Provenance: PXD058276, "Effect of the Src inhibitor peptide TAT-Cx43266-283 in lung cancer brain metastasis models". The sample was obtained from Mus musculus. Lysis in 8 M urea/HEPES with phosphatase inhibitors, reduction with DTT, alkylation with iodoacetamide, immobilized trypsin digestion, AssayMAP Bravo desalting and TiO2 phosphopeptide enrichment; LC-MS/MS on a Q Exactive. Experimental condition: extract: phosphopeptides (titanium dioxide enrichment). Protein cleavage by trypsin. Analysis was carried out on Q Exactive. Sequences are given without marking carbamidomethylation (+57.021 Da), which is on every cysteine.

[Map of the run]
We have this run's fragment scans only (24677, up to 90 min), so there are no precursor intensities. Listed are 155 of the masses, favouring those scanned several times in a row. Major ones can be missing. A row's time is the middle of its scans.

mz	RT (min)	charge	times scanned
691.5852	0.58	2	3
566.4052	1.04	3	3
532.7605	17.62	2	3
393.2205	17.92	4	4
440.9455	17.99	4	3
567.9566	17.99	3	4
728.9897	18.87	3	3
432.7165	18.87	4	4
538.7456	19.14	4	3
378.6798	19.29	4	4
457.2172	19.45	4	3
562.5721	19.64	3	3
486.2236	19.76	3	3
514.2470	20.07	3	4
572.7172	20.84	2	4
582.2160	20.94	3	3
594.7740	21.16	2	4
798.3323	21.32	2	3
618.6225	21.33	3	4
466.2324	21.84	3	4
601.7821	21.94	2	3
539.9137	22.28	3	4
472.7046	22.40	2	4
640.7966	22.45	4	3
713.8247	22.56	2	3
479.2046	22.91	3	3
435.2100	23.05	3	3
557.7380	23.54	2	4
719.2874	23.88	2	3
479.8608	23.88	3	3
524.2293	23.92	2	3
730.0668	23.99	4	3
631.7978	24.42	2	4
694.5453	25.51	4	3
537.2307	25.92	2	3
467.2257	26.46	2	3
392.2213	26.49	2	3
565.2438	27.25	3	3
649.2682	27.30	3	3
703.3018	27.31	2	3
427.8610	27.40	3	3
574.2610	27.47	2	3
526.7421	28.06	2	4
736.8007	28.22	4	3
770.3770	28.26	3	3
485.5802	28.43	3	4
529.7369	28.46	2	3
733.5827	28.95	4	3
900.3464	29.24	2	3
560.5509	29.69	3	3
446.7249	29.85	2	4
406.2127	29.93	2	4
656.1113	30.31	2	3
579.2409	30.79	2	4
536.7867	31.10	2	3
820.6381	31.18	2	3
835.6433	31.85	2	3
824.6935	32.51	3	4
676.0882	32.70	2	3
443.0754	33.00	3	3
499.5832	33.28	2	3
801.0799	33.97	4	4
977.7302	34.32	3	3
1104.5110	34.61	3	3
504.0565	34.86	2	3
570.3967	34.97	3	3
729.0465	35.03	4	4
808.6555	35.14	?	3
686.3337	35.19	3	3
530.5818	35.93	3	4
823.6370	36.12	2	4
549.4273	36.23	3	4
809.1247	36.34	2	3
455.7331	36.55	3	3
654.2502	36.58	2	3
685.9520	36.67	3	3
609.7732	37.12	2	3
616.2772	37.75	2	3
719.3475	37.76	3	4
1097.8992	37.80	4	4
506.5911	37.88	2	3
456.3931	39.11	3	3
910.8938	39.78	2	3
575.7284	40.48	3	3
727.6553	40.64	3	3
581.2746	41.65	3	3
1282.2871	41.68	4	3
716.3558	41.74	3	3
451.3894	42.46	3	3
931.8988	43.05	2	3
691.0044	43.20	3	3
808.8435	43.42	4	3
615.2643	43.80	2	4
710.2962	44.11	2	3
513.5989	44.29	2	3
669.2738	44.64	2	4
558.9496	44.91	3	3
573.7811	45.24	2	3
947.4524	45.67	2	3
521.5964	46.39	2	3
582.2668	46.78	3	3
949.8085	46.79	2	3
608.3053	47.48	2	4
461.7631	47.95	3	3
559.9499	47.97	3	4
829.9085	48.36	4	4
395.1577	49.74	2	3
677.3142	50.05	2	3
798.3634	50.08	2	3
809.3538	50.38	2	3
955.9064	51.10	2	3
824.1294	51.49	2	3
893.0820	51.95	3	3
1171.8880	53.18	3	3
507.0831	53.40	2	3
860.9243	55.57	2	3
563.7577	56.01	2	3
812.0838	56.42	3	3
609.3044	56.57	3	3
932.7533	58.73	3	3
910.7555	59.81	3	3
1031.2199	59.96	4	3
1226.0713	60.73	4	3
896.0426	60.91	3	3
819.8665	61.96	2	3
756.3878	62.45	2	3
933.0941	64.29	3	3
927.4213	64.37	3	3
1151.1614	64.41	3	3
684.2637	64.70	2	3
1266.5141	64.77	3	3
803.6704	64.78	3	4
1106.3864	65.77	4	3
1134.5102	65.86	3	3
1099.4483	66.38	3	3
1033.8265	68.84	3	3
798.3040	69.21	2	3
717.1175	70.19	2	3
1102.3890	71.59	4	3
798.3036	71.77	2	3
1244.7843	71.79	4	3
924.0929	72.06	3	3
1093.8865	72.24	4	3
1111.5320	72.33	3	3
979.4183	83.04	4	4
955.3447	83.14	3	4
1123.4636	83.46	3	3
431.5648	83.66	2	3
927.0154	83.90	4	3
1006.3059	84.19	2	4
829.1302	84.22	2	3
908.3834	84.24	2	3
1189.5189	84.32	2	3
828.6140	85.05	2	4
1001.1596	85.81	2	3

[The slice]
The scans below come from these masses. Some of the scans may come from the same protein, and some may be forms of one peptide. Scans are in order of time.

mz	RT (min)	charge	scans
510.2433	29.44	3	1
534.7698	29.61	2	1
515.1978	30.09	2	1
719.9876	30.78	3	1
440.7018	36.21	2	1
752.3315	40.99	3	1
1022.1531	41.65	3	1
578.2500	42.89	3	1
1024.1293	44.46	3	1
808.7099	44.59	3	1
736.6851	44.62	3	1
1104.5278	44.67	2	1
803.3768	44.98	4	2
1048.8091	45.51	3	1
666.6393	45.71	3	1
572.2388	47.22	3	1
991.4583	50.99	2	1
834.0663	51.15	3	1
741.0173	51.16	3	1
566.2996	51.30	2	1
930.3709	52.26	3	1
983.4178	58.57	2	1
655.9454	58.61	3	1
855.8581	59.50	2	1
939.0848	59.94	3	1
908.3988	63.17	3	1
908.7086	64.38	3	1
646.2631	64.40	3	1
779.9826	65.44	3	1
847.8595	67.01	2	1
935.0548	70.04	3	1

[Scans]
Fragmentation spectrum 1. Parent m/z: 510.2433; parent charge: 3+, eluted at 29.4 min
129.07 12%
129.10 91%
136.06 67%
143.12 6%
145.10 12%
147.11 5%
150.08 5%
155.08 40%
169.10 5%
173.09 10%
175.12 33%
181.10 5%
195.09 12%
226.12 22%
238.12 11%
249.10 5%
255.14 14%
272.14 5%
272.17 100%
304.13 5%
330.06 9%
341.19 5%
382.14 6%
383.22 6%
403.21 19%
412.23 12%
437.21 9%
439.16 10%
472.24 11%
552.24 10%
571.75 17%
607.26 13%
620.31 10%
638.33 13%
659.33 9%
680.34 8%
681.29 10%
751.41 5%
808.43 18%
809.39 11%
Peak assignments: [(175.12, "y1"), (272.17, "y2"), (607.26, "y5"), (304.13, "y5^2"), (680.34, "b6"), (255.14, "y2-17"), (341.19, "y3-98"), (412.23, "y4-98"), (638.33, "y6-98"), (751.41, "y7-98"), (808.43, "y8-98"), (659.33, "y12-98^2"), (382.14, "internal DEH"), (437.21, "internal EHGL"), (439.16, "internal DEHG")]
Interpretation: LKDEHGLEPAS[Phospho]PR (confidence 0.99)
From: Chromodomain-helicase-DNA-binding protein 2 (Chd2, E9PZM4)

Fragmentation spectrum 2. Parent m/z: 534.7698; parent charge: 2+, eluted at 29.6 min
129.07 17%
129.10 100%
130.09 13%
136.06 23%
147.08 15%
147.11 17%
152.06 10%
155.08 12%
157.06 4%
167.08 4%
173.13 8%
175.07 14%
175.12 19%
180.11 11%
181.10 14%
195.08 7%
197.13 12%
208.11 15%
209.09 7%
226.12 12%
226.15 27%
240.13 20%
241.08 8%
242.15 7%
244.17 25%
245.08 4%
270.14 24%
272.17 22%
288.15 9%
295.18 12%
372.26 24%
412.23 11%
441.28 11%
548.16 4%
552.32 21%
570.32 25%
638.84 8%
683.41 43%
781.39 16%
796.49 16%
Peak assignments: [(147.11, "y1"), (372.26, "y3"), (781.39, "y6"), (175.07, "b2"), (288.15, "b3"), (129.10, "y1-18"), (130.09, "y1-17"), (441.28, "y4-98"), (570.32, "y5-98"), (683.41, "y6-98"), (796.49, "y7-98"), (157.06, "b2-18"), (270.14, "b3-18"), (147.08, "a2")]
Interpretation: SSILES[Phospho]PKK (confidence 0.99)
From: Formin-2 (Fmn2, Q9JL04)

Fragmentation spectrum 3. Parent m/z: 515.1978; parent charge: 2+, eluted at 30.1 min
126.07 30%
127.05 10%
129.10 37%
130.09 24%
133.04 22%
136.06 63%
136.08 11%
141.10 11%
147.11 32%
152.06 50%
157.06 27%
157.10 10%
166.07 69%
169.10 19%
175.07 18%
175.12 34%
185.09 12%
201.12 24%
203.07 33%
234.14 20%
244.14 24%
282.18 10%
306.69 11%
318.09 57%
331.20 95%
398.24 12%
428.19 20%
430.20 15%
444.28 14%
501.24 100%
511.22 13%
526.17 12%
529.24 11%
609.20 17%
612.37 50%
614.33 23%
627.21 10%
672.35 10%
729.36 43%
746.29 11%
Peak assignments: [(175.12, "y1"), (203.07, "b2"), (318.09, "b3"), (430.20, "y4-98"), (501.24, "y5-98"), (614.33, "y6-98"), (729.36, "y7-98"), (175.07, "a2")]
Interpretation: SDDIAS[Phospho]ADR (confidence 0.99)
From: CaM kinase-like vesicle-associated protein (Camkv, Q3UHL1)

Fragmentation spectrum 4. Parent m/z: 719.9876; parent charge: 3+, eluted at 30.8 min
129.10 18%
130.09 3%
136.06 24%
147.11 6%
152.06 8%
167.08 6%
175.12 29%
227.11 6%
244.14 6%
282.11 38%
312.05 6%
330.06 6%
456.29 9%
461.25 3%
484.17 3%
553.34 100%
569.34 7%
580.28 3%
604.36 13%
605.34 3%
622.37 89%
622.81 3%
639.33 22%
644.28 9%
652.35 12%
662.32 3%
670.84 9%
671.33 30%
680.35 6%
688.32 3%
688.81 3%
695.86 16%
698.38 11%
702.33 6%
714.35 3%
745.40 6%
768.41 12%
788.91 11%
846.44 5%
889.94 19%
Peak assignments: [(175.12, "y1"), (768.41, "y7"), (652.35, "y12^2"), (695.86, "y13^2"), (745.40, "y14^2"), (788.91, "y15^2"), (846.44, "y16^2"), (889.94, "y17^2"), (167.08, "b2-98"), (282.11, "b3-98"), (484.17, "b5-98")]
Interpretation: S[Phospho]PDSDSVSPGPQRPPPSSQR (confidence 0.90)
From: Zinc finger RNA binding protein 2 (Zfr2, E9Q5M4)

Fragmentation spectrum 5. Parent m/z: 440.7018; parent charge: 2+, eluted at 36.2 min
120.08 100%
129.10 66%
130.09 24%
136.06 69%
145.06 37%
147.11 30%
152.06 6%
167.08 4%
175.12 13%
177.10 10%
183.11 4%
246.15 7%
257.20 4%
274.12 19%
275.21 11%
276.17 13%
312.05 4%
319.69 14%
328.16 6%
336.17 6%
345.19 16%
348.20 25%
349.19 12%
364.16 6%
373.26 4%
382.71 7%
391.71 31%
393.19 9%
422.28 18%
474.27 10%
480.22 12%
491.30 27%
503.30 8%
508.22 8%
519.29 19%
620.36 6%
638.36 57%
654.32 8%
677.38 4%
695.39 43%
Peak assignments: none made
Interpretation: unassigned

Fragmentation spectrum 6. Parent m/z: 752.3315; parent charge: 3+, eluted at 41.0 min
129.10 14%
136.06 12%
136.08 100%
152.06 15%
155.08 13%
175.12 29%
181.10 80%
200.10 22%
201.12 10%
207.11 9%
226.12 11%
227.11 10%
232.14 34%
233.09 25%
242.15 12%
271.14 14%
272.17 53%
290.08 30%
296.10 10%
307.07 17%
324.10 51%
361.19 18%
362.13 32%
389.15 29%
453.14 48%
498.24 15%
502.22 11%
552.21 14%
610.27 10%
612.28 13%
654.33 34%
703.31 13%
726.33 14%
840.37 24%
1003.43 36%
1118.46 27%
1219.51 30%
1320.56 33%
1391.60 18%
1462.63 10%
Peak assignments: [(175.12, "y1"), (232.14, "y2"), (361.19, "y3"), (181.10, "y3^2"), (498.24, "y4"), (612.28, "y5"), (726.33, "y6"), (840.37, "y7"), (1003.43, "y8"), (502.22, "y8^2"), (1118.46, "y9"), (1219.51, "y10"), (1320.56, "y11"), (1391.60, "y12"), (1462.63, "y13"), (324.10, "b2"), (453.14, "b3"), (552.21, "b4"), (296.10, "a2"), (200.10, "internal GAA"), (242.15, "internal LGA"), (271.14, "internal GAAA"), (290.08, "internal CE"), (389.15, "internal CEV"), (136.08, "immonium Y")]
Interpretation: YCEVLGAAATTDYNNNHEGR (confidence 0.99)
From: Large proline-rich protein BAG6 (Bag6, Q9Z1R2)

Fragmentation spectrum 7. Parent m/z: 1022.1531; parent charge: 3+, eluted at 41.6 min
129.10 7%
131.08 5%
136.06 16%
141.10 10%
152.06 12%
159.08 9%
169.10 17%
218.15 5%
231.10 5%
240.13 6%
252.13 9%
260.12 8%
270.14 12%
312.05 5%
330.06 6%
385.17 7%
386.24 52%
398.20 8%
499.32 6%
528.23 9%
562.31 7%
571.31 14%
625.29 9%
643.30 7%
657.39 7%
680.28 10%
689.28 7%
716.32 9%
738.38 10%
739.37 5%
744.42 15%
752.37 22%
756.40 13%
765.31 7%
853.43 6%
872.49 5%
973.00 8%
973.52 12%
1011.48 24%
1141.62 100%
Peak assignments: [(218.15, "y2"), (386.24, "y4"), (499.32, "y5"), (657.39, "y7"), (744.42, "y8"), (872.49, "y9"), (973.52, "y10"), (1141.62, "y12"), (571.31, "y12^2"), (159.08, "b2"), (260.12, "b3"), (129.10, "y1-18"), (562.31, "y12-18^2"), (1011.48, "b11-98"), (131.08, "a2"), (141.10, "internal PA-28"), (169.10, "internal PA"), (231.10, "internal TE"), (240.13, "internal PAA"), (252.13, "internal ATP-18"), (270.14, "internal ATP"), (385.17, "internal PATD"), (398.20, "internal PATQ"), (528.23, "internal PATEE")]
Interpretation: SATPATDGRAT[Phospho]PATEESTVPATQSSALPAAK (confidence 0.50); alternatively SATPATDGRATPATEES[Phospho]TVPATQSSALPAAK (confidence 0.15); alternatively SATPAT[Phospho]DGRATPATEESTVPATQSSALPAAK (confidence 0.10)
Same sequence; the site is what is uncertain.
From: CaM kinase-like vesicle-associated protein (Camkv, Q3UHL1), if the peptide is right

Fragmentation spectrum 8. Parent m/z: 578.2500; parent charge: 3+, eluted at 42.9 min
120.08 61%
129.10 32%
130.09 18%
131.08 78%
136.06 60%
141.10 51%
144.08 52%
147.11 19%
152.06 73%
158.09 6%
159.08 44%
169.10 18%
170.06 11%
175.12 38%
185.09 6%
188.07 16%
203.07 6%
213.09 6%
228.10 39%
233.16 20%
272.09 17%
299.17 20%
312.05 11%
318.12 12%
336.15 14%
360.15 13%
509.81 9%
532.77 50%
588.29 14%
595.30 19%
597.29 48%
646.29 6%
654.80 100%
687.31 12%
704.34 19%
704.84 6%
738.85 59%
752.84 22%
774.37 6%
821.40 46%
Peak assignments: [(175.12, "y1"), (595.30, "y4"), (821.40, "y6"), (532.77, "y8^2"), (597.29, "y9^2"), (654.80, "y10^2"), (704.34, "y11^2"), (159.08, "b2"), (158.09, "y1-17"), (318.12, "y2-17"), (588.29, "y9-18^2"), (646.29, "y10-17^2"), (738.85, "y12-98^2"), (774.37, "y13-98^2"), (228.10, "b3-98"), (131.08, "a2"), (120.08, "immonium F")]
Interpretation: SAS[Phospho]VDESRPEFICR (confidence 0.99)
From: Autophagy-related protein 2 homolog B (Atg2b, Q80XK6)

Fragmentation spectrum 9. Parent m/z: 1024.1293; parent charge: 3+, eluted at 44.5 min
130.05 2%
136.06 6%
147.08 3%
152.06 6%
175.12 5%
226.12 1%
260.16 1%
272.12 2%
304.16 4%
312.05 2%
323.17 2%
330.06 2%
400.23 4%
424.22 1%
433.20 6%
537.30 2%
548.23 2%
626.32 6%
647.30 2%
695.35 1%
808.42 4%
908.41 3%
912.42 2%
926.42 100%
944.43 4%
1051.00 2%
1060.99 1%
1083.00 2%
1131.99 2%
Peak assignments: [(175.12, "y1"), (400.23, "y3"), (626.32, "y5"), (1131.99, "y19^2"), (272.12, "b3"), (808.42, "b8"), (1083.00, "y19-98^2")]
Interpretation: VGDPPQTLPEEPM[Oxidation]EVQGAERTS[Phospho]PEPQR (confidence 0.55)
From: Large proline-rich protein BAG6 (Bag6, Q9Z1R2), if the peptide is right

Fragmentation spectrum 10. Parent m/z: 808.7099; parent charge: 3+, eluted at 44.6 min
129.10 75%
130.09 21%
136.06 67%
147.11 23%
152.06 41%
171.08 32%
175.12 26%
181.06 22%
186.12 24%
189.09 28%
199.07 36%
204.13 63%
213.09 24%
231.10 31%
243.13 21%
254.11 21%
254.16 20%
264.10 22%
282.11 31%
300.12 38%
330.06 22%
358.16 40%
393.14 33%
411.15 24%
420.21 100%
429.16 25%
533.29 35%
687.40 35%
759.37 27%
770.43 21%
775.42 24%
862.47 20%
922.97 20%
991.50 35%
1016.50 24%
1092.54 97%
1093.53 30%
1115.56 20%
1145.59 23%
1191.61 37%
Peak assignments: [(147.11, "y1"), (204.13, "y2"), (420.21, "y4"), (533.29, "y5"), (775.42, "y7"), (991.50, "y9"), (1092.54, "y10"), (1191.61, "y11"), (862.47, "y16^2"), (129.10, "y1-18"), (130.09, "y1-17"), (186.12, "y2-18"), (199.07, "b2-18"), (300.12, "b3-18"), (429.16, "b4-18"), (189.09, "a2"), (213.09, "internal TE-18"), (231.10, "internal TE"), (243.13, "internal EL")]
Interpretation: ESTESS[Phospho]PGKHLVTSEELISEGK (confidence 0.55); alternatively ES[Phospho]TESSPGKHLVTSEELISEGK (confidence 0.15); alternatively ESTES[Phospho]SPGKHLVTSEELISEGK (confidence 0.10)
Same sequence; the site is what is uncertain.
From: ADP-sugar pyrophosphatase (Nudt5, Q9JKX6)

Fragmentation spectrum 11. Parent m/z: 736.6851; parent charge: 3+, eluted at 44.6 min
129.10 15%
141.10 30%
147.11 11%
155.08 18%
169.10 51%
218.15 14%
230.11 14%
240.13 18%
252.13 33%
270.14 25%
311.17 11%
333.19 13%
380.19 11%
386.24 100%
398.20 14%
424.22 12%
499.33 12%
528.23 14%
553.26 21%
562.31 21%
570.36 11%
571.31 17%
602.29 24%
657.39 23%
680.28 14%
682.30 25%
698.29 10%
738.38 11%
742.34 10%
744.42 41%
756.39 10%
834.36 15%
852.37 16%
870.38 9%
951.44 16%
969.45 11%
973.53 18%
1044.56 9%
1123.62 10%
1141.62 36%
Peak assignments: [(147.11, "y1"), (218.15, "y2"), (386.24, "y4"), (499.33, "y5"), (570.36, "y6"), (657.39, "y7"), (744.42, "y8"), (973.53, "y10"), (1044.56, "y11"), (1141.62, "y12"), (571.31, "y12^2"), (129.10, "y1-18"), (1123.62, "y12-18"), (562.31, "y12-18^2"), (155.08, "b2-98"), (252.13, "b3-98"), (424.22, "b5-98"), (553.26, "b6-98"), (682.30, "b7-98"), (870.38, "b9-98"), (969.45, "b10-98"), (141.10, "internal PA-28"), (169.10, "internal PA"), (230.11, "internal TQ"), (240.13, "internal PAA"), (270.14, "internal PAT"), (398.20, "internal PATQ"), (528.23, "internal PATEE")]
Interpretation: AT[Phospho]PATEESTVPATQSSALPAAK (confidence 0.50); alternatively ATPAT[Phospho]EESTVPATQSSALPAAK (confidence 0.25); alternatively ATPATEES[Phospho]TVPATQSSALPAAK (confidence 0.15); alternatively ATPATEEST[Phospho]VPATQSSALPAAK (confidence 0.05)
Same sequence; the site is what is uncertain.
From: CaM kinase-like vesicle-associated protein (Camkv, Q3UHL1)

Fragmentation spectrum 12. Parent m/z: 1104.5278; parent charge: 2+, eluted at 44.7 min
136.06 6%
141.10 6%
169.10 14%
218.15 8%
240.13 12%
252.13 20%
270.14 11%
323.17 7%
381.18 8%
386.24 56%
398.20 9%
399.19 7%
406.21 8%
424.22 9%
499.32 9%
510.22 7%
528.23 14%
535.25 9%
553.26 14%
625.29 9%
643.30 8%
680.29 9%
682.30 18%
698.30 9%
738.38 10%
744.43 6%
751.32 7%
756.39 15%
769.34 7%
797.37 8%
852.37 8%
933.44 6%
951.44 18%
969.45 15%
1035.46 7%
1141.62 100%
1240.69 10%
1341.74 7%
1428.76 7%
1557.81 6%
Peak assignments: [(218.15, "y2"), (386.24, "y4"), (499.32, "y5"), (744.43, "y8"), (1141.62, "y12"), (1240.69, "y13"), (1341.74, "y14"), (1428.76, "y15"), (1557.81, "y16"), (252.13, "b3-98"), (323.17, "b4-98"), (424.22, "b5-98"), (553.26, "b6-98"), (682.30, "b7-98"), (769.34, "b8-98"), (969.45, "b10-98"), (141.10, "internal PA-28"), (169.10, "internal PA"), (240.13, "internal PAA"), (270.14, "internal PAT"), (398.20, "internal PATQ"), (399.19, "internal PATE"), (528.23, "internal PATEE")]
Interpretation: AT[Phospho]PATEESTVPATQSSALPAAK (confidence 0.55); alternatively ATPAT[Phospho]EESTVPATQSSALPAAK (confidence 0.45)
Same sequence; the site is what is uncertain.
From: CaM kinase-like vesicle-associated protein (Camkv, Q3UHL1)

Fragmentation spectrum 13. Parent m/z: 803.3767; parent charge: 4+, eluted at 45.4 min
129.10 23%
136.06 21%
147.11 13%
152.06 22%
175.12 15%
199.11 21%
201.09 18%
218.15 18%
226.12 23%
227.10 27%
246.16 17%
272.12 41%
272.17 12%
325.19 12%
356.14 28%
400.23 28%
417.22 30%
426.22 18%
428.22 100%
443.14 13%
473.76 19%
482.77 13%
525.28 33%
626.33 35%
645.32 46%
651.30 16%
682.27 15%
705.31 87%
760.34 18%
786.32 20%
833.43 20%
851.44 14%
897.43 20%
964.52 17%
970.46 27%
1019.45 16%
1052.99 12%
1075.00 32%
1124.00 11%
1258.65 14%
Peak assignments: [(175.12, "y1"), (400.23, "y3"), (626.33, "y5"), (1124.00, "y19^2"), (428.22, "b4"), (525.28, "b5"), (851.44, "b8"), (426.22, "b8^2"), (964.52, "b9"), (482.77, "b9^2"), (897.43, "y16-98^2"), (1075.00, "y19-98^2"), (833.43, "b8-18"), (417.22, "b8-18^2"), (473.76, "b9-18^2"), (199.11, "internal PE-28"), (201.09, "internal AE"), (226.12, "internal PQ"), (227.10, "internal PE"), (272.12, "internal VGD"), (356.14, "internal PEE")]
Interpretation: RVGDPPQTLPEEPMEVQGAERTS[Phospho]PEPQR (confidence 0.80); alternatively RVGDPPQTLPEEPMEVQGAERT[Phospho]SPEPQR (confidence 0.05)
Same sequence; the site is what is uncertain.
From: Large proline-rich protein BAG6 (Bag6, Q9Z1R2)

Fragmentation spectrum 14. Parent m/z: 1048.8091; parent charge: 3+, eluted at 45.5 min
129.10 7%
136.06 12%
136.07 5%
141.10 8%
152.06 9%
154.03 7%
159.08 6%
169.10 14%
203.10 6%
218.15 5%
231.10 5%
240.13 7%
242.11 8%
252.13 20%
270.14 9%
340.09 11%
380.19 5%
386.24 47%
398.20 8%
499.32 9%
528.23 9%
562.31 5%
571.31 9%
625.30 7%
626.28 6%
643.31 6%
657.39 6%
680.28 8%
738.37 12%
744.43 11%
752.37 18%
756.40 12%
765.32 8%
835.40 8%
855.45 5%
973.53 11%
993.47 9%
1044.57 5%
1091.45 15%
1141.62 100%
Peak assignments: [(218.15, "y2"), (386.24, "y4"), (499.32, "y5"), (657.39, "y7"), (744.43, "y8"), (973.53, "y10"), (1044.57, "y11"), (1141.62, "y12"), (571.31, "y12^2"), (159.08, "b2"), (340.09, "b3"), (129.10, "y1-18"), (855.45, "y9-17"), (562.31, "y12-18^2"), (242.11, "b3-98"), (626.28, "b7-98"), (1091.45, "b11-98"), (141.10, "internal PA-28"), (169.10, "internal PA"), (203.10, "internal TE-28"), (231.10, "internal TE"), (240.13, "internal PAA"), (252.13, "internal PAT-18"), (270.14, "internal PAT"), (398.20, "internal PATQ"), (528.23, "internal PATEE")]
Interpretation: SAT[Phospho]PATDGRAT[Phospho]PATEESTVPATQSSALPAAK (confidence 0.55); alternatively SAT[Phospho]PATDGRATPATEES[Phospho]TVPATQSSALPAAK (confidence 0.10); alternatively S[Phospho]ATPATDGRAT[Phospho]PATEESTVPATQSSALPAAK (confidence 0.05)
Same sequence; the site is what is uncertain.
From: CaM kinase-like vesicle-associated protein (Camkv, Q3UHL1), if the peptide is right

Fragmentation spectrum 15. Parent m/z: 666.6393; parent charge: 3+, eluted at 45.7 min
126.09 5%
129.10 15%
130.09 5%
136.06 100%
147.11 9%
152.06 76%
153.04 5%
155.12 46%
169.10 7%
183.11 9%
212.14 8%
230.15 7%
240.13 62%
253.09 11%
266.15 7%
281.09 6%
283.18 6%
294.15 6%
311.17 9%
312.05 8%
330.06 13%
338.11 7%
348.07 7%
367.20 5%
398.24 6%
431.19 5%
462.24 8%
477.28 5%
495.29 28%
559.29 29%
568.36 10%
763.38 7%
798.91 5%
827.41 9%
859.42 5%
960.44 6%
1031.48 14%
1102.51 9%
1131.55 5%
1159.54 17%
Peak assignments: [(147.11, "y1"), (294.15, "y2"), (462.24, "y4"), (559.29, "y5"), (859.42, "y16^2"), (281.09, "b2"), (338.11, "b3"), (129.10, "y1-18"), (130.09, "y1-17"), (230.15, "y2-64"), (398.24, "y4-64"), (495.29, "y5-64"), (827.41, "y16-64^2"), (183.11, "b2-98"), (240.13, "b3-98"), (311.17, "b4-98"), (253.09, "a2"), (266.15, "internal APP")]
Interpretation: S[Phospho]IGAAEDDRPYLAPPAM[Oxidation]K (confidence 0.90)
From: SH3 and multiple ankyrin repeat domains protein 1 (Shank1, D3YZU1)

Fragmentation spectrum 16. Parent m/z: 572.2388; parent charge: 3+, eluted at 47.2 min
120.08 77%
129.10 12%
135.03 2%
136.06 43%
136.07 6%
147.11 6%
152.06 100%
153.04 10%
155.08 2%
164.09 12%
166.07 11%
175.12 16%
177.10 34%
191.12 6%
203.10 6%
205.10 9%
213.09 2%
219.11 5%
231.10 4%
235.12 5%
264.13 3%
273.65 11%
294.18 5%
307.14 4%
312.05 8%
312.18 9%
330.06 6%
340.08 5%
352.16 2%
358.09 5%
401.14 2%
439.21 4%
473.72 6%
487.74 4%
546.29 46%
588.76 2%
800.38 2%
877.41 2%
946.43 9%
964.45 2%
Peak assignments: [(175.12, "y1"), (312.18, "y2"), (546.29, "y4"), (273.65, "y4^2"), (205.10, "b2"), (352.16, "b3"), (877.41, "y7-98"), (439.21, "y7-98^2"), (177.10, "a2"), (191.12, "internal FA-28"), (203.10, "internal TE-28"), (213.09, "internal DP"), (219.11, "internal FA"), (231.10, "internal TE"), (235.12, "internal PH"), (120.08, "immonium F")]
Interpretation: GFFATESS[Phospho]FDPHHR (confidence 0.90); alternatively GFFATES[Phospho]SFDPHHR (confidence 0.05)
Same sequence; the site is what is uncertain.
From: SH3 and multiple ankyrin repeat domains protein 1 (Shank1, D3YZU1)

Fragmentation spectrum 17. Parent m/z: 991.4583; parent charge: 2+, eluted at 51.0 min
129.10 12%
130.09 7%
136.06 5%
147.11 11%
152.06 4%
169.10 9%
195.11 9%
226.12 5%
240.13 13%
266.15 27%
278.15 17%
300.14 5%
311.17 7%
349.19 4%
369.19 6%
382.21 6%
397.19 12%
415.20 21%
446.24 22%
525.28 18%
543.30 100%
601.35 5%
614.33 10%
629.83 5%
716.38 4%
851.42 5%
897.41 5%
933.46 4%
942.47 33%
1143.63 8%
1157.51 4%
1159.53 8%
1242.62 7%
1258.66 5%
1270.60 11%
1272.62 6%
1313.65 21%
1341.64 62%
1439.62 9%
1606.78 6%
Relative to scan 15, this peptide measures about 15.99 Da lighter. The peaks in common include that scan's y1. Moved by the same mass, divided by the ion's charge: scan 15's y2 to 278.15, y4 to 446.24, y5 to 543.30, y16^2 to 851.42.
Peak assignments: [(147.11, "y1"), (278.15, "y2"), (349.19, "y3"), (446.24, "y4"), (543.30, "y5"), (614.33, "y6"), (1143.63, "y10"), (1258.66, "y11"), (629.83, "y11^2"), (851.42, "y16^2"), (1439.62, "b13"), (129.10, "y1-18"), (130.09, "y1-17"), (240.13, "b3-98"), (311.17, "b4-98"), (382.21, "b5-98"), (897.41, "b9-98"), (1157.51, "b11-98"), (1270.60, "b12-98"), (1341.64, "b13-98"), (1606.78, "b16-98"), (942.47, "precursor-98^2"), (169.10, "internal AP"), (195.11, "internal PP"), (266.15, "internal APP"), (300.14, "internal PAM"), (397.19, "internal PPAM")]
Interpretation: S[Phospho]IGAAEDDRPYLAPPAMK (confidence 0.99)
From: SH3 and multiple ankyrin repeat domains protein 1 (Shank1, D3YZU1)

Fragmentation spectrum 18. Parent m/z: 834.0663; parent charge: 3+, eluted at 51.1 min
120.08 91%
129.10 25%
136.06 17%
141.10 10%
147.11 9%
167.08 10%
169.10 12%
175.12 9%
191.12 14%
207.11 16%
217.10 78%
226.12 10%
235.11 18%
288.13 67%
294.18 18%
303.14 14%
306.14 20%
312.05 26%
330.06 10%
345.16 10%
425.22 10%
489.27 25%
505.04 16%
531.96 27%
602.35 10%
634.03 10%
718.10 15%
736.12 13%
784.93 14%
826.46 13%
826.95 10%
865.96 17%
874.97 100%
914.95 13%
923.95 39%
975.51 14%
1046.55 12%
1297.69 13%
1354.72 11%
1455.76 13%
Peak assignments: [(147.11, "y1"), (489.27, "y5"), (923.95, "y19^2"), (235.11, "b2"), (306.14, "b3"), (129.10, "y1-18"), (1297.69, "y14-98"), (1354.72, "y15-98"), (1455.76, "y16-98"), (874.97, "y19-98^2"), (914.95, "y19-18^2"), (975.51, "y22-98^2"), (217.10, "b2-18"), (288.13, "b3-18"), (207.11, "a2"), (294.18, "internal PPV"), (120.08, "immonium F")]
Interpretation: FSAFGGSPPVTGPGSASALRS[Phospho]PTSGK (confidence 0.60); alternatively FSAFGGSPPVTGPGSAS[Phospho]ALRSPTSGK (confidence 0.15); alternatively FSAFGGSPPVTGPGS[Phospho]ASALRSPTSGK (confidence 0.10)
Same sequence; the site is what is uncertain.
From: DNA-directed RNA polymerase I subunit RPA34 (Polr1g, Q76KJ5)

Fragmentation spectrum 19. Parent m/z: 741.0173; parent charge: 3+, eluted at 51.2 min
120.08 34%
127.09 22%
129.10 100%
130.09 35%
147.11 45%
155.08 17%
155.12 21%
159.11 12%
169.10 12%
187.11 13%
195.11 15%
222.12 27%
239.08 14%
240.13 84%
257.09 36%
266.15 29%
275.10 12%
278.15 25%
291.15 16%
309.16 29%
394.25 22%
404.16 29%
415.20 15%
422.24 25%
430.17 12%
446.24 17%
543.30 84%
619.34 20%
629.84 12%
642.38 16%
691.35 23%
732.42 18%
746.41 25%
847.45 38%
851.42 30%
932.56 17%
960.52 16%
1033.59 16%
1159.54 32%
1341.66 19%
Compared with scan 17, this peptide measures about 239.13 Da heavier. Shared peaks include scan 17's y1, y2, y4, y5, y11^2 and y16^2.
Peak assignments: [(147.11, "y1"), (278.15, "y2"), (446.24, "y4"), (543.30, "y5"), (629.84, "y11^2"), (851.42, "y16^2"), (240.13, "b2"), (129.10, "y1-18"), (130.09, "y1-17"), (222.12, "b2-18"), (309.16, "b3-98"), (155.08, "b3-98^2"), (422.24, "b4-98"), (266.15, "internal APP")]
Interpretation: [Gln->pyro-Glu]-QKS[Phospho]IGAAEDDRPYLAPPAMK (confidence 0.90)
From: SH3 and multiple ankyrin repeat domains protein 1 (Shank1, D3YZU1)

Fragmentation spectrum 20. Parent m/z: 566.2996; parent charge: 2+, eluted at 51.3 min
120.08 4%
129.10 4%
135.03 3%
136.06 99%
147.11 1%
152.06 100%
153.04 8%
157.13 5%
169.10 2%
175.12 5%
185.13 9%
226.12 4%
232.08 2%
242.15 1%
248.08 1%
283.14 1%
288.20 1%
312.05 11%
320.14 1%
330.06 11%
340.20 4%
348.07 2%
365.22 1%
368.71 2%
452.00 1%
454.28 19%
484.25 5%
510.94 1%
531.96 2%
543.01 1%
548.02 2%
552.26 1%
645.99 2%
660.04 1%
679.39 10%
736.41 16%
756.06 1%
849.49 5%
Peak assignments: [(175.12, "y1"), (288.20, "y2"), (552.26, "y4"), (185.13, "b2"), (454.28, "y4-98"), (679.39, "y6-98"), (340.20, "y6-98^2"), (736.41, "y7-98"), (368.71, "y7-98^2"), (849.49, "y8-98"), (157.13, "a2"), (242.15, "internal ALG"), (283.14, "internal GPQ")]
Interpretation: LALGPQPS[Phospho]LR (confidence 0.99)
From: SH3 and multiple ankyrin repeat domains protein 1 (Shank1, D3YZU1)

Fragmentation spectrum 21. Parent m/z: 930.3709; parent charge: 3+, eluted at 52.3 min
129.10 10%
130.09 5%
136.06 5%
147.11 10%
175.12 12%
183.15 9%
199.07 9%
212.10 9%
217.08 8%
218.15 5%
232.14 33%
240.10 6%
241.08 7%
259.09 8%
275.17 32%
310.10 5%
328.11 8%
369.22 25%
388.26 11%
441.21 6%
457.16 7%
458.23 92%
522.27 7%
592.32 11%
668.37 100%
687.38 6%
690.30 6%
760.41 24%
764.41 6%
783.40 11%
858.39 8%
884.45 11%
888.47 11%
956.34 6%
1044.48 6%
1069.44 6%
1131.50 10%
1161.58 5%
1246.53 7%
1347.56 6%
Peak assignments: [(175.12, "y1"), (232.14, "y2"), (458.23, "y4"), (668.37, "y6"), (783.40, "y7"), (884.45, "y8"), (1044.48, "y9"), (1131.50, "y10"), (1246.53, "y11"), (217.08, "b2"), (441.21, "y4-17"), (199.07, "b2-18"), (328.11, "b3-18"), (457.16, "b4-18"), (241.08, "internal EE-18"), (259.09, "internal EE")]
Interpretation: ESEEVS[Phospho]DSELEQTDSCTDPLPEGR (confidence 0.45); alternatively ESEEVSDS[Phospho]ELEQTDSCTDPLPEGR (confidence 0.30); alternatively ES[Phospho]EEVSDSELEQTDSCTDPLPEGR (confidence 0.05)
Same sequence; the site is what is uncertain.
From: Poly(A)-specific ribonuclease PARN (Parn, Q8VDG3)

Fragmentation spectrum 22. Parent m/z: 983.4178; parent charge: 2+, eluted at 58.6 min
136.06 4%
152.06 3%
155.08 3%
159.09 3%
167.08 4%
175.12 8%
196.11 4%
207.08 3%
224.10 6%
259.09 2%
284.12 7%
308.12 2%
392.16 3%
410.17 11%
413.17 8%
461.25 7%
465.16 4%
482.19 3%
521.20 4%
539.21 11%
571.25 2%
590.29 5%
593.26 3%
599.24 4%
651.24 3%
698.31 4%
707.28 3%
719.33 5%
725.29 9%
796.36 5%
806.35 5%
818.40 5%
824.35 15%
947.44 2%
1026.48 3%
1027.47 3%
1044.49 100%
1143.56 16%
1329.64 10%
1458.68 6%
Peak assignments: [(175.12, "y1"), (461.25, "y4"), (590.29, "y5"), (719.33, "y6"), (818.40, "y7"), (947.44, "y8"), (1044.49, "y9"), (1143.56, "y10"), (1329.64, "y11"), (1458.68, "y12"), (1026.48, "y9-18"), (1027.47, "y9-17"), (224.10, "b3-98"), (410.17, "b5-98"), (539.21, "b6-98"), (725.29, "b7-98"), (824.35, "b8-98"), (155.08, "internal PG"), (259.09, "internal EE"), (284.12, "internal PGE"), (413.17, "internal PGEE"), (599.24, "internal PGEEW"), (698.31, "internal PGEEWV"), (159.09, "immonium W")]
Interpretation: GS[Phospho]PGEEWVPEVEEASQR (confidence 0.99)
From: Formin-2 (Fmn2, Q9JL04)

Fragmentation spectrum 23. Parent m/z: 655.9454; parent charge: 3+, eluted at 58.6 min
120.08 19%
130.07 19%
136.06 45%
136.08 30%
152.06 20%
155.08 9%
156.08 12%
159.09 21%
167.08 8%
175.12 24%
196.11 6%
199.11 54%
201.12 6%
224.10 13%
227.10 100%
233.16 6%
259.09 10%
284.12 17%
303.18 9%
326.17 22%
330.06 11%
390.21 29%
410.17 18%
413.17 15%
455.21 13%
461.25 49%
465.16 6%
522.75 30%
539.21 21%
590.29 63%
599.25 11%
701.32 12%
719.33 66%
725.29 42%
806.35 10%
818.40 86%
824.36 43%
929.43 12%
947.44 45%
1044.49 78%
The same neutral mass as scan 22, in a different charge state and at about the same time. Recurring here: scan 22's y1, y4, y5, y6, y7, y8 and y9.
Peak assignments: [(175.12, "y1"), (303.18, "y2"), (390.21, "y3"), (461.25, "y4"), (590.29, "y5"), (719.33, "y6"), (818.40, "y7"), (947.44, "y8"), (1044.49, "y9"), (522.75, "y9^2"), (701.32, "y6-18"), (929.43, "y8-18"), (224.10, "b3-98"), (410.17, "b5-98"), (539.21, "b6-98"), (725.29, "b7-98"), (824.36, "b8-98"), (155.08, "internal PG"), (199.11, "internal PE-28"), (227.10, "internal PE"), (259.09, "internal EE"), (284.12, "internal PGE"), (326.17, "internal VPE"), (413.17, "internal PGEE"), (455.21, "internal PEVE"), (599.25, "internal PGEEW"), (159.09, "immonium W")]
Interpretation: GS[Phospho]PGEEWVPEVEEASQR (confidence 0.99)
From: Formin-2 (Fmn2, Q9JL04)

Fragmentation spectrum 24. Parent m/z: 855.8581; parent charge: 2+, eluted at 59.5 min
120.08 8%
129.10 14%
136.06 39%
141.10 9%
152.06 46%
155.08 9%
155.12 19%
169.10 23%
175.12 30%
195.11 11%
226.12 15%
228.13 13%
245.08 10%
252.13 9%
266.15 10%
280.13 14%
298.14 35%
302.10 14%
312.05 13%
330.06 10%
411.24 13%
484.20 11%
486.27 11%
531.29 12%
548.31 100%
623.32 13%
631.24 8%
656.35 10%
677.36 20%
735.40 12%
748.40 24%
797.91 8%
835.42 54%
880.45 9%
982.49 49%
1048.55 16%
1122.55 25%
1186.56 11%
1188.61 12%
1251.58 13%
Peak assignments: [(175.12, "y1"), (548.31, "y4"), (677.36, "y5"), (748.40, "y6"), (835.42, "y7"), (982.49, "y8"), (1186.56, "y10"), (531.29, "y4-17"), (1122.55, "y10-64"), (1251.58, "y11-64"), (298.14, "b3-98"), (484.20, "b5-98"), (631.24, "b6-98"), (245.08, "internal DE"), (302.10, "internal DEG"), (120.08, "immonium F")]
Interpretation: S[Phospho]IDEGM[Oxidation]FSAEPYLR (confidence 0.99)
From: SH3 and multiple ankyrin repeat domains protein 1 (Shank1, D3YZU1)

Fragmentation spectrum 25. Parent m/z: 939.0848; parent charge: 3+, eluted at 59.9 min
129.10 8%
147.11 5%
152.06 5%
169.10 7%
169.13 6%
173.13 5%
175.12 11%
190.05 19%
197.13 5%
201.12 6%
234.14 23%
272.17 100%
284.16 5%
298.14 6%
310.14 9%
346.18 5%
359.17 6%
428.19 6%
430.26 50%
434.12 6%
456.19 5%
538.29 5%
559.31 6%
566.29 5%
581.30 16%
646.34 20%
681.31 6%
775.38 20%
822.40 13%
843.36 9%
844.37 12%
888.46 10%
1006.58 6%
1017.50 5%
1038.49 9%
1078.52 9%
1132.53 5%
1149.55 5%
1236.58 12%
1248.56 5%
Peak assignments: [(175.12, "y1"), (272.17, "y2"), (581.30, "y5"), (822.40, "y8"), (359.17, "b4"), (1038.49, "b12"), (456.19, "b5-17"), (310.14, "internal PPD")]
Interpretation: GGPFNPGSGGPLPASS[Phospho]PSSFDGPSPPDPR (confidence 0.30); alternatively GGPFNPGSGGPLPASSPSS[Phospho]FDGPSPPDPR (confidence 0.15); alternatively GGPFNPGSGGPLPASSPS[Phospho]SFDGPSPPDPR (confidence 0.10); alternatively GGPFNPGSGGPLPAS[Phospho]SPSSFDGPSPPDPR (confidence 0.05)
Same sequence; the site is what is uncertain.
From: SH3 and multiple ankyrin repeat domains protein 1 (Shank1, D3YZU1), if the peptide is right

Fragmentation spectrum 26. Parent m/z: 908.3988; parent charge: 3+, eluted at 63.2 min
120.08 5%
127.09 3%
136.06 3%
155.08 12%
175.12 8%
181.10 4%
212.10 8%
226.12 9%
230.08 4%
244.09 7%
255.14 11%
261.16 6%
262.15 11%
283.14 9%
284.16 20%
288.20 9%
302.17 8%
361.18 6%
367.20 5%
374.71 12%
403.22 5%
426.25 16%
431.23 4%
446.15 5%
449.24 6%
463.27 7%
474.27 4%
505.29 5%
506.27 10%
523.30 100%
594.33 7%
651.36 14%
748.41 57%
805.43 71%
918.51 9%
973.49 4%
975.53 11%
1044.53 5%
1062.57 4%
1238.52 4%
Peak assignments: [(175.12, "y1"), (426.25, "y4"), (523.30, "y5"), (262.15, "y5^2"), (594.33, "y6"), (651.36, "y7"), (748.41, "y8"), (374.71, "y8^2"), (805.43, "y9"), (918.51, "y10"), (975.53, "y11"), (1062.57, "y12"), (302.17, "b3"), (449.24, "b4"), (255.14, "y2-17"), (506.27, "y5-17"), (284.16, "b3-18"), (431.23, "b4-18"), (127.09, "internal GP-28"), (155.08, "internal GP"), (212.10, "internal GPG"), (226.12, "internal PGA"), (230.08, "internal DGG"), (244.09, "internal DAG"), (261.16, "internal LF"), (283.14, "internal GPGA"), (120.08, "immonium F")]
Interpretation: STLFLS[Phospho]TDAGDEDGGDSGLGPGAPPGPR (confidence 0.60); alternatively STLFLST[Phospho]DAGDEDGGDSGLGPGAPPGPR (confidence 0.20); alternatively STLFLSTDAGDEDGGDS[Phospho]GLGPGAPPGPR (confidence 0.05)
Same sequence; the site is what is uncertain.
From: SH3 and multiple ankyrin repeat domains protein 1 (Shank1, D3YZU1)

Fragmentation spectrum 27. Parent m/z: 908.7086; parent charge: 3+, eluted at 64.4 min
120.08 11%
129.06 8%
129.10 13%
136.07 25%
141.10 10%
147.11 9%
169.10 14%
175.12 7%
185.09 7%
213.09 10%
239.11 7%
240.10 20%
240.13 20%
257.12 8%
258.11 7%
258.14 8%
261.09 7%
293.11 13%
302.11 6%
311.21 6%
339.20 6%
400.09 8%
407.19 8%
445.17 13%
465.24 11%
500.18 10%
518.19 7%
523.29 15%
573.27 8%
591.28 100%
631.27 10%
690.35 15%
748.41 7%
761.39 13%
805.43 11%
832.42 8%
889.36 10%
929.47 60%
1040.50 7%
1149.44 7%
Peak assignments: [(147.11, "y1"), (407.19, "y3"), (591.28, "y5"), (690.35, "y6"), (761.39, "y7"), (832.42, "y8"), (929.47, "y9"), (465.24, "y9^2"), (400.09, "b3"), (129.10, "y1-18"), (258.14, "y2-18"), (573.27, "y5-18"), (1040.50, "y10-17"), (302.11, "b3-98"), (518.19, "b5-98"), (631.27, "b6-98"), (889.36, "b8-98"), (1149.44, "b10-98"), (141.10, "internal PA-28"), (169.10, "internal PA"), (185.09, "internal PS"), (240.10, "internal EQ-18"), (240.13, "internal PAA"), (257.12, "internal QQ"), (258.11, "internal EQ"), (261.09, "internal EM"), (293.11, "internal EY"), (339.20, "internal PAAV"), (445.17, "internal PSME"), (136.07, "immonium Y")]
Interpretation: S[Phospho]MTSELEEMEYEQQPAAVPSMEK (confidence 0.60); alternatively SMT[Phospho]SELEEMEYEQQPAAVPSMEK (confidence 0.25); alternatively SMTS[Phospho]ELEEMEYEQQPAAVPSMEK (confidence 0.10)
Same sequence; the site is what is uncertain.
From: a variant or close relative of SH3 and multiple ankyrin repeat domains protein 1 (Shank1, D3YZU1)

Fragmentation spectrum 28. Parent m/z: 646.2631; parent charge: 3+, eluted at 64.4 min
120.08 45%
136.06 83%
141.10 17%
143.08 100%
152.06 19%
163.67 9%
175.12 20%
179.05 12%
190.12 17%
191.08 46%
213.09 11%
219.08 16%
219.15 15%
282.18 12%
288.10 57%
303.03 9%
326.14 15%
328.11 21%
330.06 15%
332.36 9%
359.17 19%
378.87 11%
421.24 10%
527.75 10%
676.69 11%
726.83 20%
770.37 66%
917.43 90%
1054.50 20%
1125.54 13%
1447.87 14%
Peak assignments: [(175.12, "y1"), (770.37, "y6"), (917.43, "y7"), (1054.50, "y8"), (527.75, "y8^2"), (1125.54, "y9"), (726.83, "y12^2"), (219.08, "b2"), (288.10, "b3-98"), (191.08, "a2"), (213.09, "internal PD"), (328.11, "internal PDD"), (120.08, "immonium F")]
Interpretation: SMS[Phospho]VPDDAHFSMMVFR (confidence 0.95); alternatively S[Phospho]MSVPDDAHFSMMVFR (confidence 0.05)
Same sequence; the site is what is uncertain.
From: SH3 and multiple ankyrin repeat domains protein 1 (Shank1, D3YZU1)

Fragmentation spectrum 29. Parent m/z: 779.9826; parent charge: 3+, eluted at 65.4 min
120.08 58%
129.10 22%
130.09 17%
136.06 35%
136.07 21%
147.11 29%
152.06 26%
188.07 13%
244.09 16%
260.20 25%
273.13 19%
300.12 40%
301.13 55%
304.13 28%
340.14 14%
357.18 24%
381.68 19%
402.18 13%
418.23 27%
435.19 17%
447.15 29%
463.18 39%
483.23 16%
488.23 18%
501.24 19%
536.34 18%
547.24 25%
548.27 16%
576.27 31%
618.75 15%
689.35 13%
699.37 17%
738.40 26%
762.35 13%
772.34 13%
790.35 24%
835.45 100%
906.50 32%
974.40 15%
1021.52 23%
Peak assignments: [(147.11, "y1"), (260.20, "y2"), (536.34, "y4"), (738.40, "y6"), (835.45, "y7"), (418.23, "y7^2"), (906.50, "y8"), (1021.52, "y9"), (301.13, "b2"), (402.18, "b3"), (501.24, "b4"), (129.10, "y1-18"), (130.09, "y1-17"), (483.23, "b4-18"), (790.35, "b7-98"), (273.13, "a2"), (300.12, "internal PSD"), (463.18, "internal PSDY"), (576.27, "internal PSDYI"), (689.35, "internal PSDYII"), (120.08, "immonium F"), (136.07, "immonium Y")]
Interpretation: HYTVGS[Phospho]YDS[Phospho]FDAPSDYIIK (confidence 0.90)
From: a variant or close relative of SH3 and multiple ankyrin repeat domains protein 1 (Shank1, D3YZU1)

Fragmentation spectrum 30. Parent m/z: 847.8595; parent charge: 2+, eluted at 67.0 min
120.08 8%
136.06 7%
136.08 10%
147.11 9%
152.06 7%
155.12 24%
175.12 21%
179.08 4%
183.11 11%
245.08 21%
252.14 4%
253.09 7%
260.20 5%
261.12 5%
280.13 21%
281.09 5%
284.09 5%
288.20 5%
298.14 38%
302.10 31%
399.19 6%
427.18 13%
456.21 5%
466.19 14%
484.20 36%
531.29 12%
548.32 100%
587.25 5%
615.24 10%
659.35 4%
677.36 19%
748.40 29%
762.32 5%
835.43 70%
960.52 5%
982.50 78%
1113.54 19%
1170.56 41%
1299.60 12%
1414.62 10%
Relative to scan 24, this peptide measures about 16.00 Da lighter. The peaks in common include that scan's y1, y4, y5, y6, y7 and y8. Shifted by that mass: that scan's y10 to 1170.56.
Peak assignments: [(175.12, "y1"), (288.20, "y2"), (548.32, "y4"), (677.36, "y5"), (748.40, "y6"), (835.43, "y7"), (982.50, "y8"), (1113.54, "y9"), (1170.56, "y10"), (1299.60, "y11"), (1414.62, "y12"), (281.09, "b2"), (531.29, "y4-17"), (659.35, "y5-18"), (183.11, "b2-98"), (298.14, "b3-98"), (427.18, "b4-98"), (484.20, "b5-98"), (615.24, "b6-98"), (762.32, "b7-98"), (253.09, "a2"), (245.08, "internal DE"), (261.12, "internal PY"), (284.09, "internal DEG-18"), (302.10, "internal DEG"), (120.08, "immonium F"), (136.08, "immonium Y")]
Interpretation: S[Phospho]IDEGMFSAEPYLR (confidence 0.99)
From: SH3 and multiple ankyrin repeat domains protein 1 (Shank1, D3YZU1)

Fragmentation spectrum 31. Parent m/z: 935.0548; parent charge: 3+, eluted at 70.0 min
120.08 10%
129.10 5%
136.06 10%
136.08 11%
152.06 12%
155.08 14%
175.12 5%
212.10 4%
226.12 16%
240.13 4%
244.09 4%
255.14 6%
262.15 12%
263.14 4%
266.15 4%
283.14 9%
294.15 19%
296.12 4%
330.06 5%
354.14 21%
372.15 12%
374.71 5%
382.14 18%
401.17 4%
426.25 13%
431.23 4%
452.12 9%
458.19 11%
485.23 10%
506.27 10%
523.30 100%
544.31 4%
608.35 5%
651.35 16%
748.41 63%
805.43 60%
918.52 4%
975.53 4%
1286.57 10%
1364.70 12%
Peak assignments: [(175.12, "y1"), (426.25, "y4"), (523.30, "y5"), (262.15, "y5^2"), (651.35, "y7"), (748.41, "y8"), (374.71, "y8^2"), (805.43, "y9"), (918.52, "y10"), (975.53, "y11"), (382.14, "b3"), (255.14, "y2-17"), (506.27, "y5-17"), (431.23, "b4-98"), (544.31, "b5-98"), (354.14, "a3"), (155.08, "internal GP"), (212.10, "internal GPG"), (226.12, "internal PGA"), (244.09, "internal DAG"), (266.15, "internal APP"), (283.14, "internal GPGA"), (120.08, "immonium F")]
Interpretation: S[Phospho]TLFLSTDAGDEDGGDS[Phospho]GLGPGAPPGPR (confidence 0.50); alternatively S[Phospho]TLFLS[Phospho]TDAGDEDGGDSGLGPGAPPGPR (confidence 0.15); alternatively ST[Phospho]LFLSTDAGDEDGGDS[Phospho]GLGPGAPPGPR (confidence 0.10); alternatively S[Phospho]TLFLST[Phospho]DAGDEDGGDSGLGPGAPPGPR (confidence 0.05)
Same sequence; the site is what is uncertain.
From: SH3 and multiple ankyrin repeat domains protein 1 (Shank1, D3YZU1)

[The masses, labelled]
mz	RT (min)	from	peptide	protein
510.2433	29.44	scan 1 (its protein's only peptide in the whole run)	LKDEHGLEPAS[Phospho]PR	Chd2 (rests on one peptide)
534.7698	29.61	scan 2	SSILES[Phospho]PKK	Fmn2
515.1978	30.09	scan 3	SDDIAS[Phospho]ADR	Camkv
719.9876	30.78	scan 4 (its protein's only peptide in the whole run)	S[Phospho]PDSDSVSPGPQRPPPSSQR	Zfr2 (rests on one peptide)
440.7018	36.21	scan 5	unknown	-
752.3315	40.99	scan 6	YCEVLGAAATTDYNNNHEGR	Bag6
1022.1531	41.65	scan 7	SATPATDGRAT[Phospho]PATEESTVPATQSSALPAAK (only a guess)	Camkv, if the peptide is right
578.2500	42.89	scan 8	SAS[Phospho]VDESRPEFICR	Atg2b
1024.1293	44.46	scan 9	VGDPPQTLPEEPM[Oxidation]EVQGAERTS[Phospho]PEPQR (uncertain)	Bag6, if the peptide is right
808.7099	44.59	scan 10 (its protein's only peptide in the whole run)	ESTESS[Phospho]PGKHLVTSEELISEGK (site uncertain)	Nudt5 (rests on one peptide)
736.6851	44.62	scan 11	AT[Phospho]PATEESTVPATQSSALPAAK (site uncertain)	Camkv
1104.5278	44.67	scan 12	AT[Phospho]PATEESTVPATQSSALPAAK (site uncertain)	Camkv
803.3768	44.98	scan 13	RVGDPPQTLPEEPMEVQGAERTS[Phospho]PEPQR (site uncertain)	Bag6
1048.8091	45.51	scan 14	SAT[Phospho]PATDGRAT[Phospho]PATEESTVPATQSSALPAAK (uncertain)	Camkv, if the peptide is right
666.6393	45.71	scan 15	S[Phospho]IGAAEDDRPYLAPPAM[Oxidation]K	Shank1
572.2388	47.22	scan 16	GFFATESS[Phospho]FDPHHR (site uncertain)	Shank1
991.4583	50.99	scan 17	S[Phospho]IGAAEDDRPYLAPPAMK	Shank1
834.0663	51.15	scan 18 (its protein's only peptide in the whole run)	FSAFGGSPPVTGPGSASALRS[Phospho]PTSGK (site uncertain)	Polr1g (rests on one peptide)
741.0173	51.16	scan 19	[Gln->pyro-Glu]-QKS[Phospho]IGAAEDDRPYLAPPAMK	Shank1
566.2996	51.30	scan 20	LALGPQPS[Phospho]LR	Shank1
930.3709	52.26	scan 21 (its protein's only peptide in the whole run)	ESEEVS[Phospho]DSELEQTDSCTDPLPEGR (site uncertain)	Parn (rests on one peptide)
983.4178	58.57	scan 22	GS[Phospho]PGEEWVPEVEEASQR	Fmn2
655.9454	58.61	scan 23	GS[Phospho]PGEEWVPEVEEASQR	Fmn2
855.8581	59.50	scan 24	S[Phospho]IDEGM[Oxidation]FSAEPYLR	Shank1
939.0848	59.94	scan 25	GGPFNPGSGGPLPASS[Phospho]PSSFDGPSPPDPR (only a guess)	Shank1, if the peptide is right
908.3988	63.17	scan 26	STLFLS[Phospho]TDAGDEDGGDSGLGPGAPPGPR (site uncertain)	Shank1
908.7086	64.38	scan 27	S[Phospho]MTSELEEMEYEQQPAAVPSMEK (site uncertain)	a variant or close relative of Shank1
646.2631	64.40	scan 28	SMS[Phospho]VPDDAHFSMMVFR (site uncertain)	Shank1
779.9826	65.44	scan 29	HYTVGS[Phospho]YDS[Phospho]FDAPSDYIIK	a variant or close relative of Shank1
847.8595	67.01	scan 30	S[Phospho]IDEGMFSAEPYLR	Shank1
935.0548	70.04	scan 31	S[Phospho]TLFLSTDAGDEDGGDS[Phospho]GLGPGAPPGPR (site uncertain)	Shank1

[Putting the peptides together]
- Scans 2, 22 and 23: 2 peptides of Formin-2 (Fmn2, Q9JL04). These scans cover residues 338-354 and 624-632 of its 1578 residues.
- Scans 3, 11 and 12: 2 peptides of CaM kinase-like vesicle-associated protein (Camkv, Q3UHL1). These scans cover residues 387-395 and 445-466 of its 512 residues. Scans 7 and 14 may belong here too.
- Scans 6 and 13: 2 peptides of Large proline-rich protein BAG6 (Bag6, Q9Z1R2). These scans cover residues 298-317 and 964-991 of its 1154 residues. Scan 9 may belong here too.
- Scans 15, 16, 17, 19, 20, 24, 26, 27, 28, 29, 30 and 31: 9 peptides of SH3 and multiple ankyrin repeat domains protein 1 (Shank1, D3YZU1) or of its close relatives. Scan 25 may belong here too.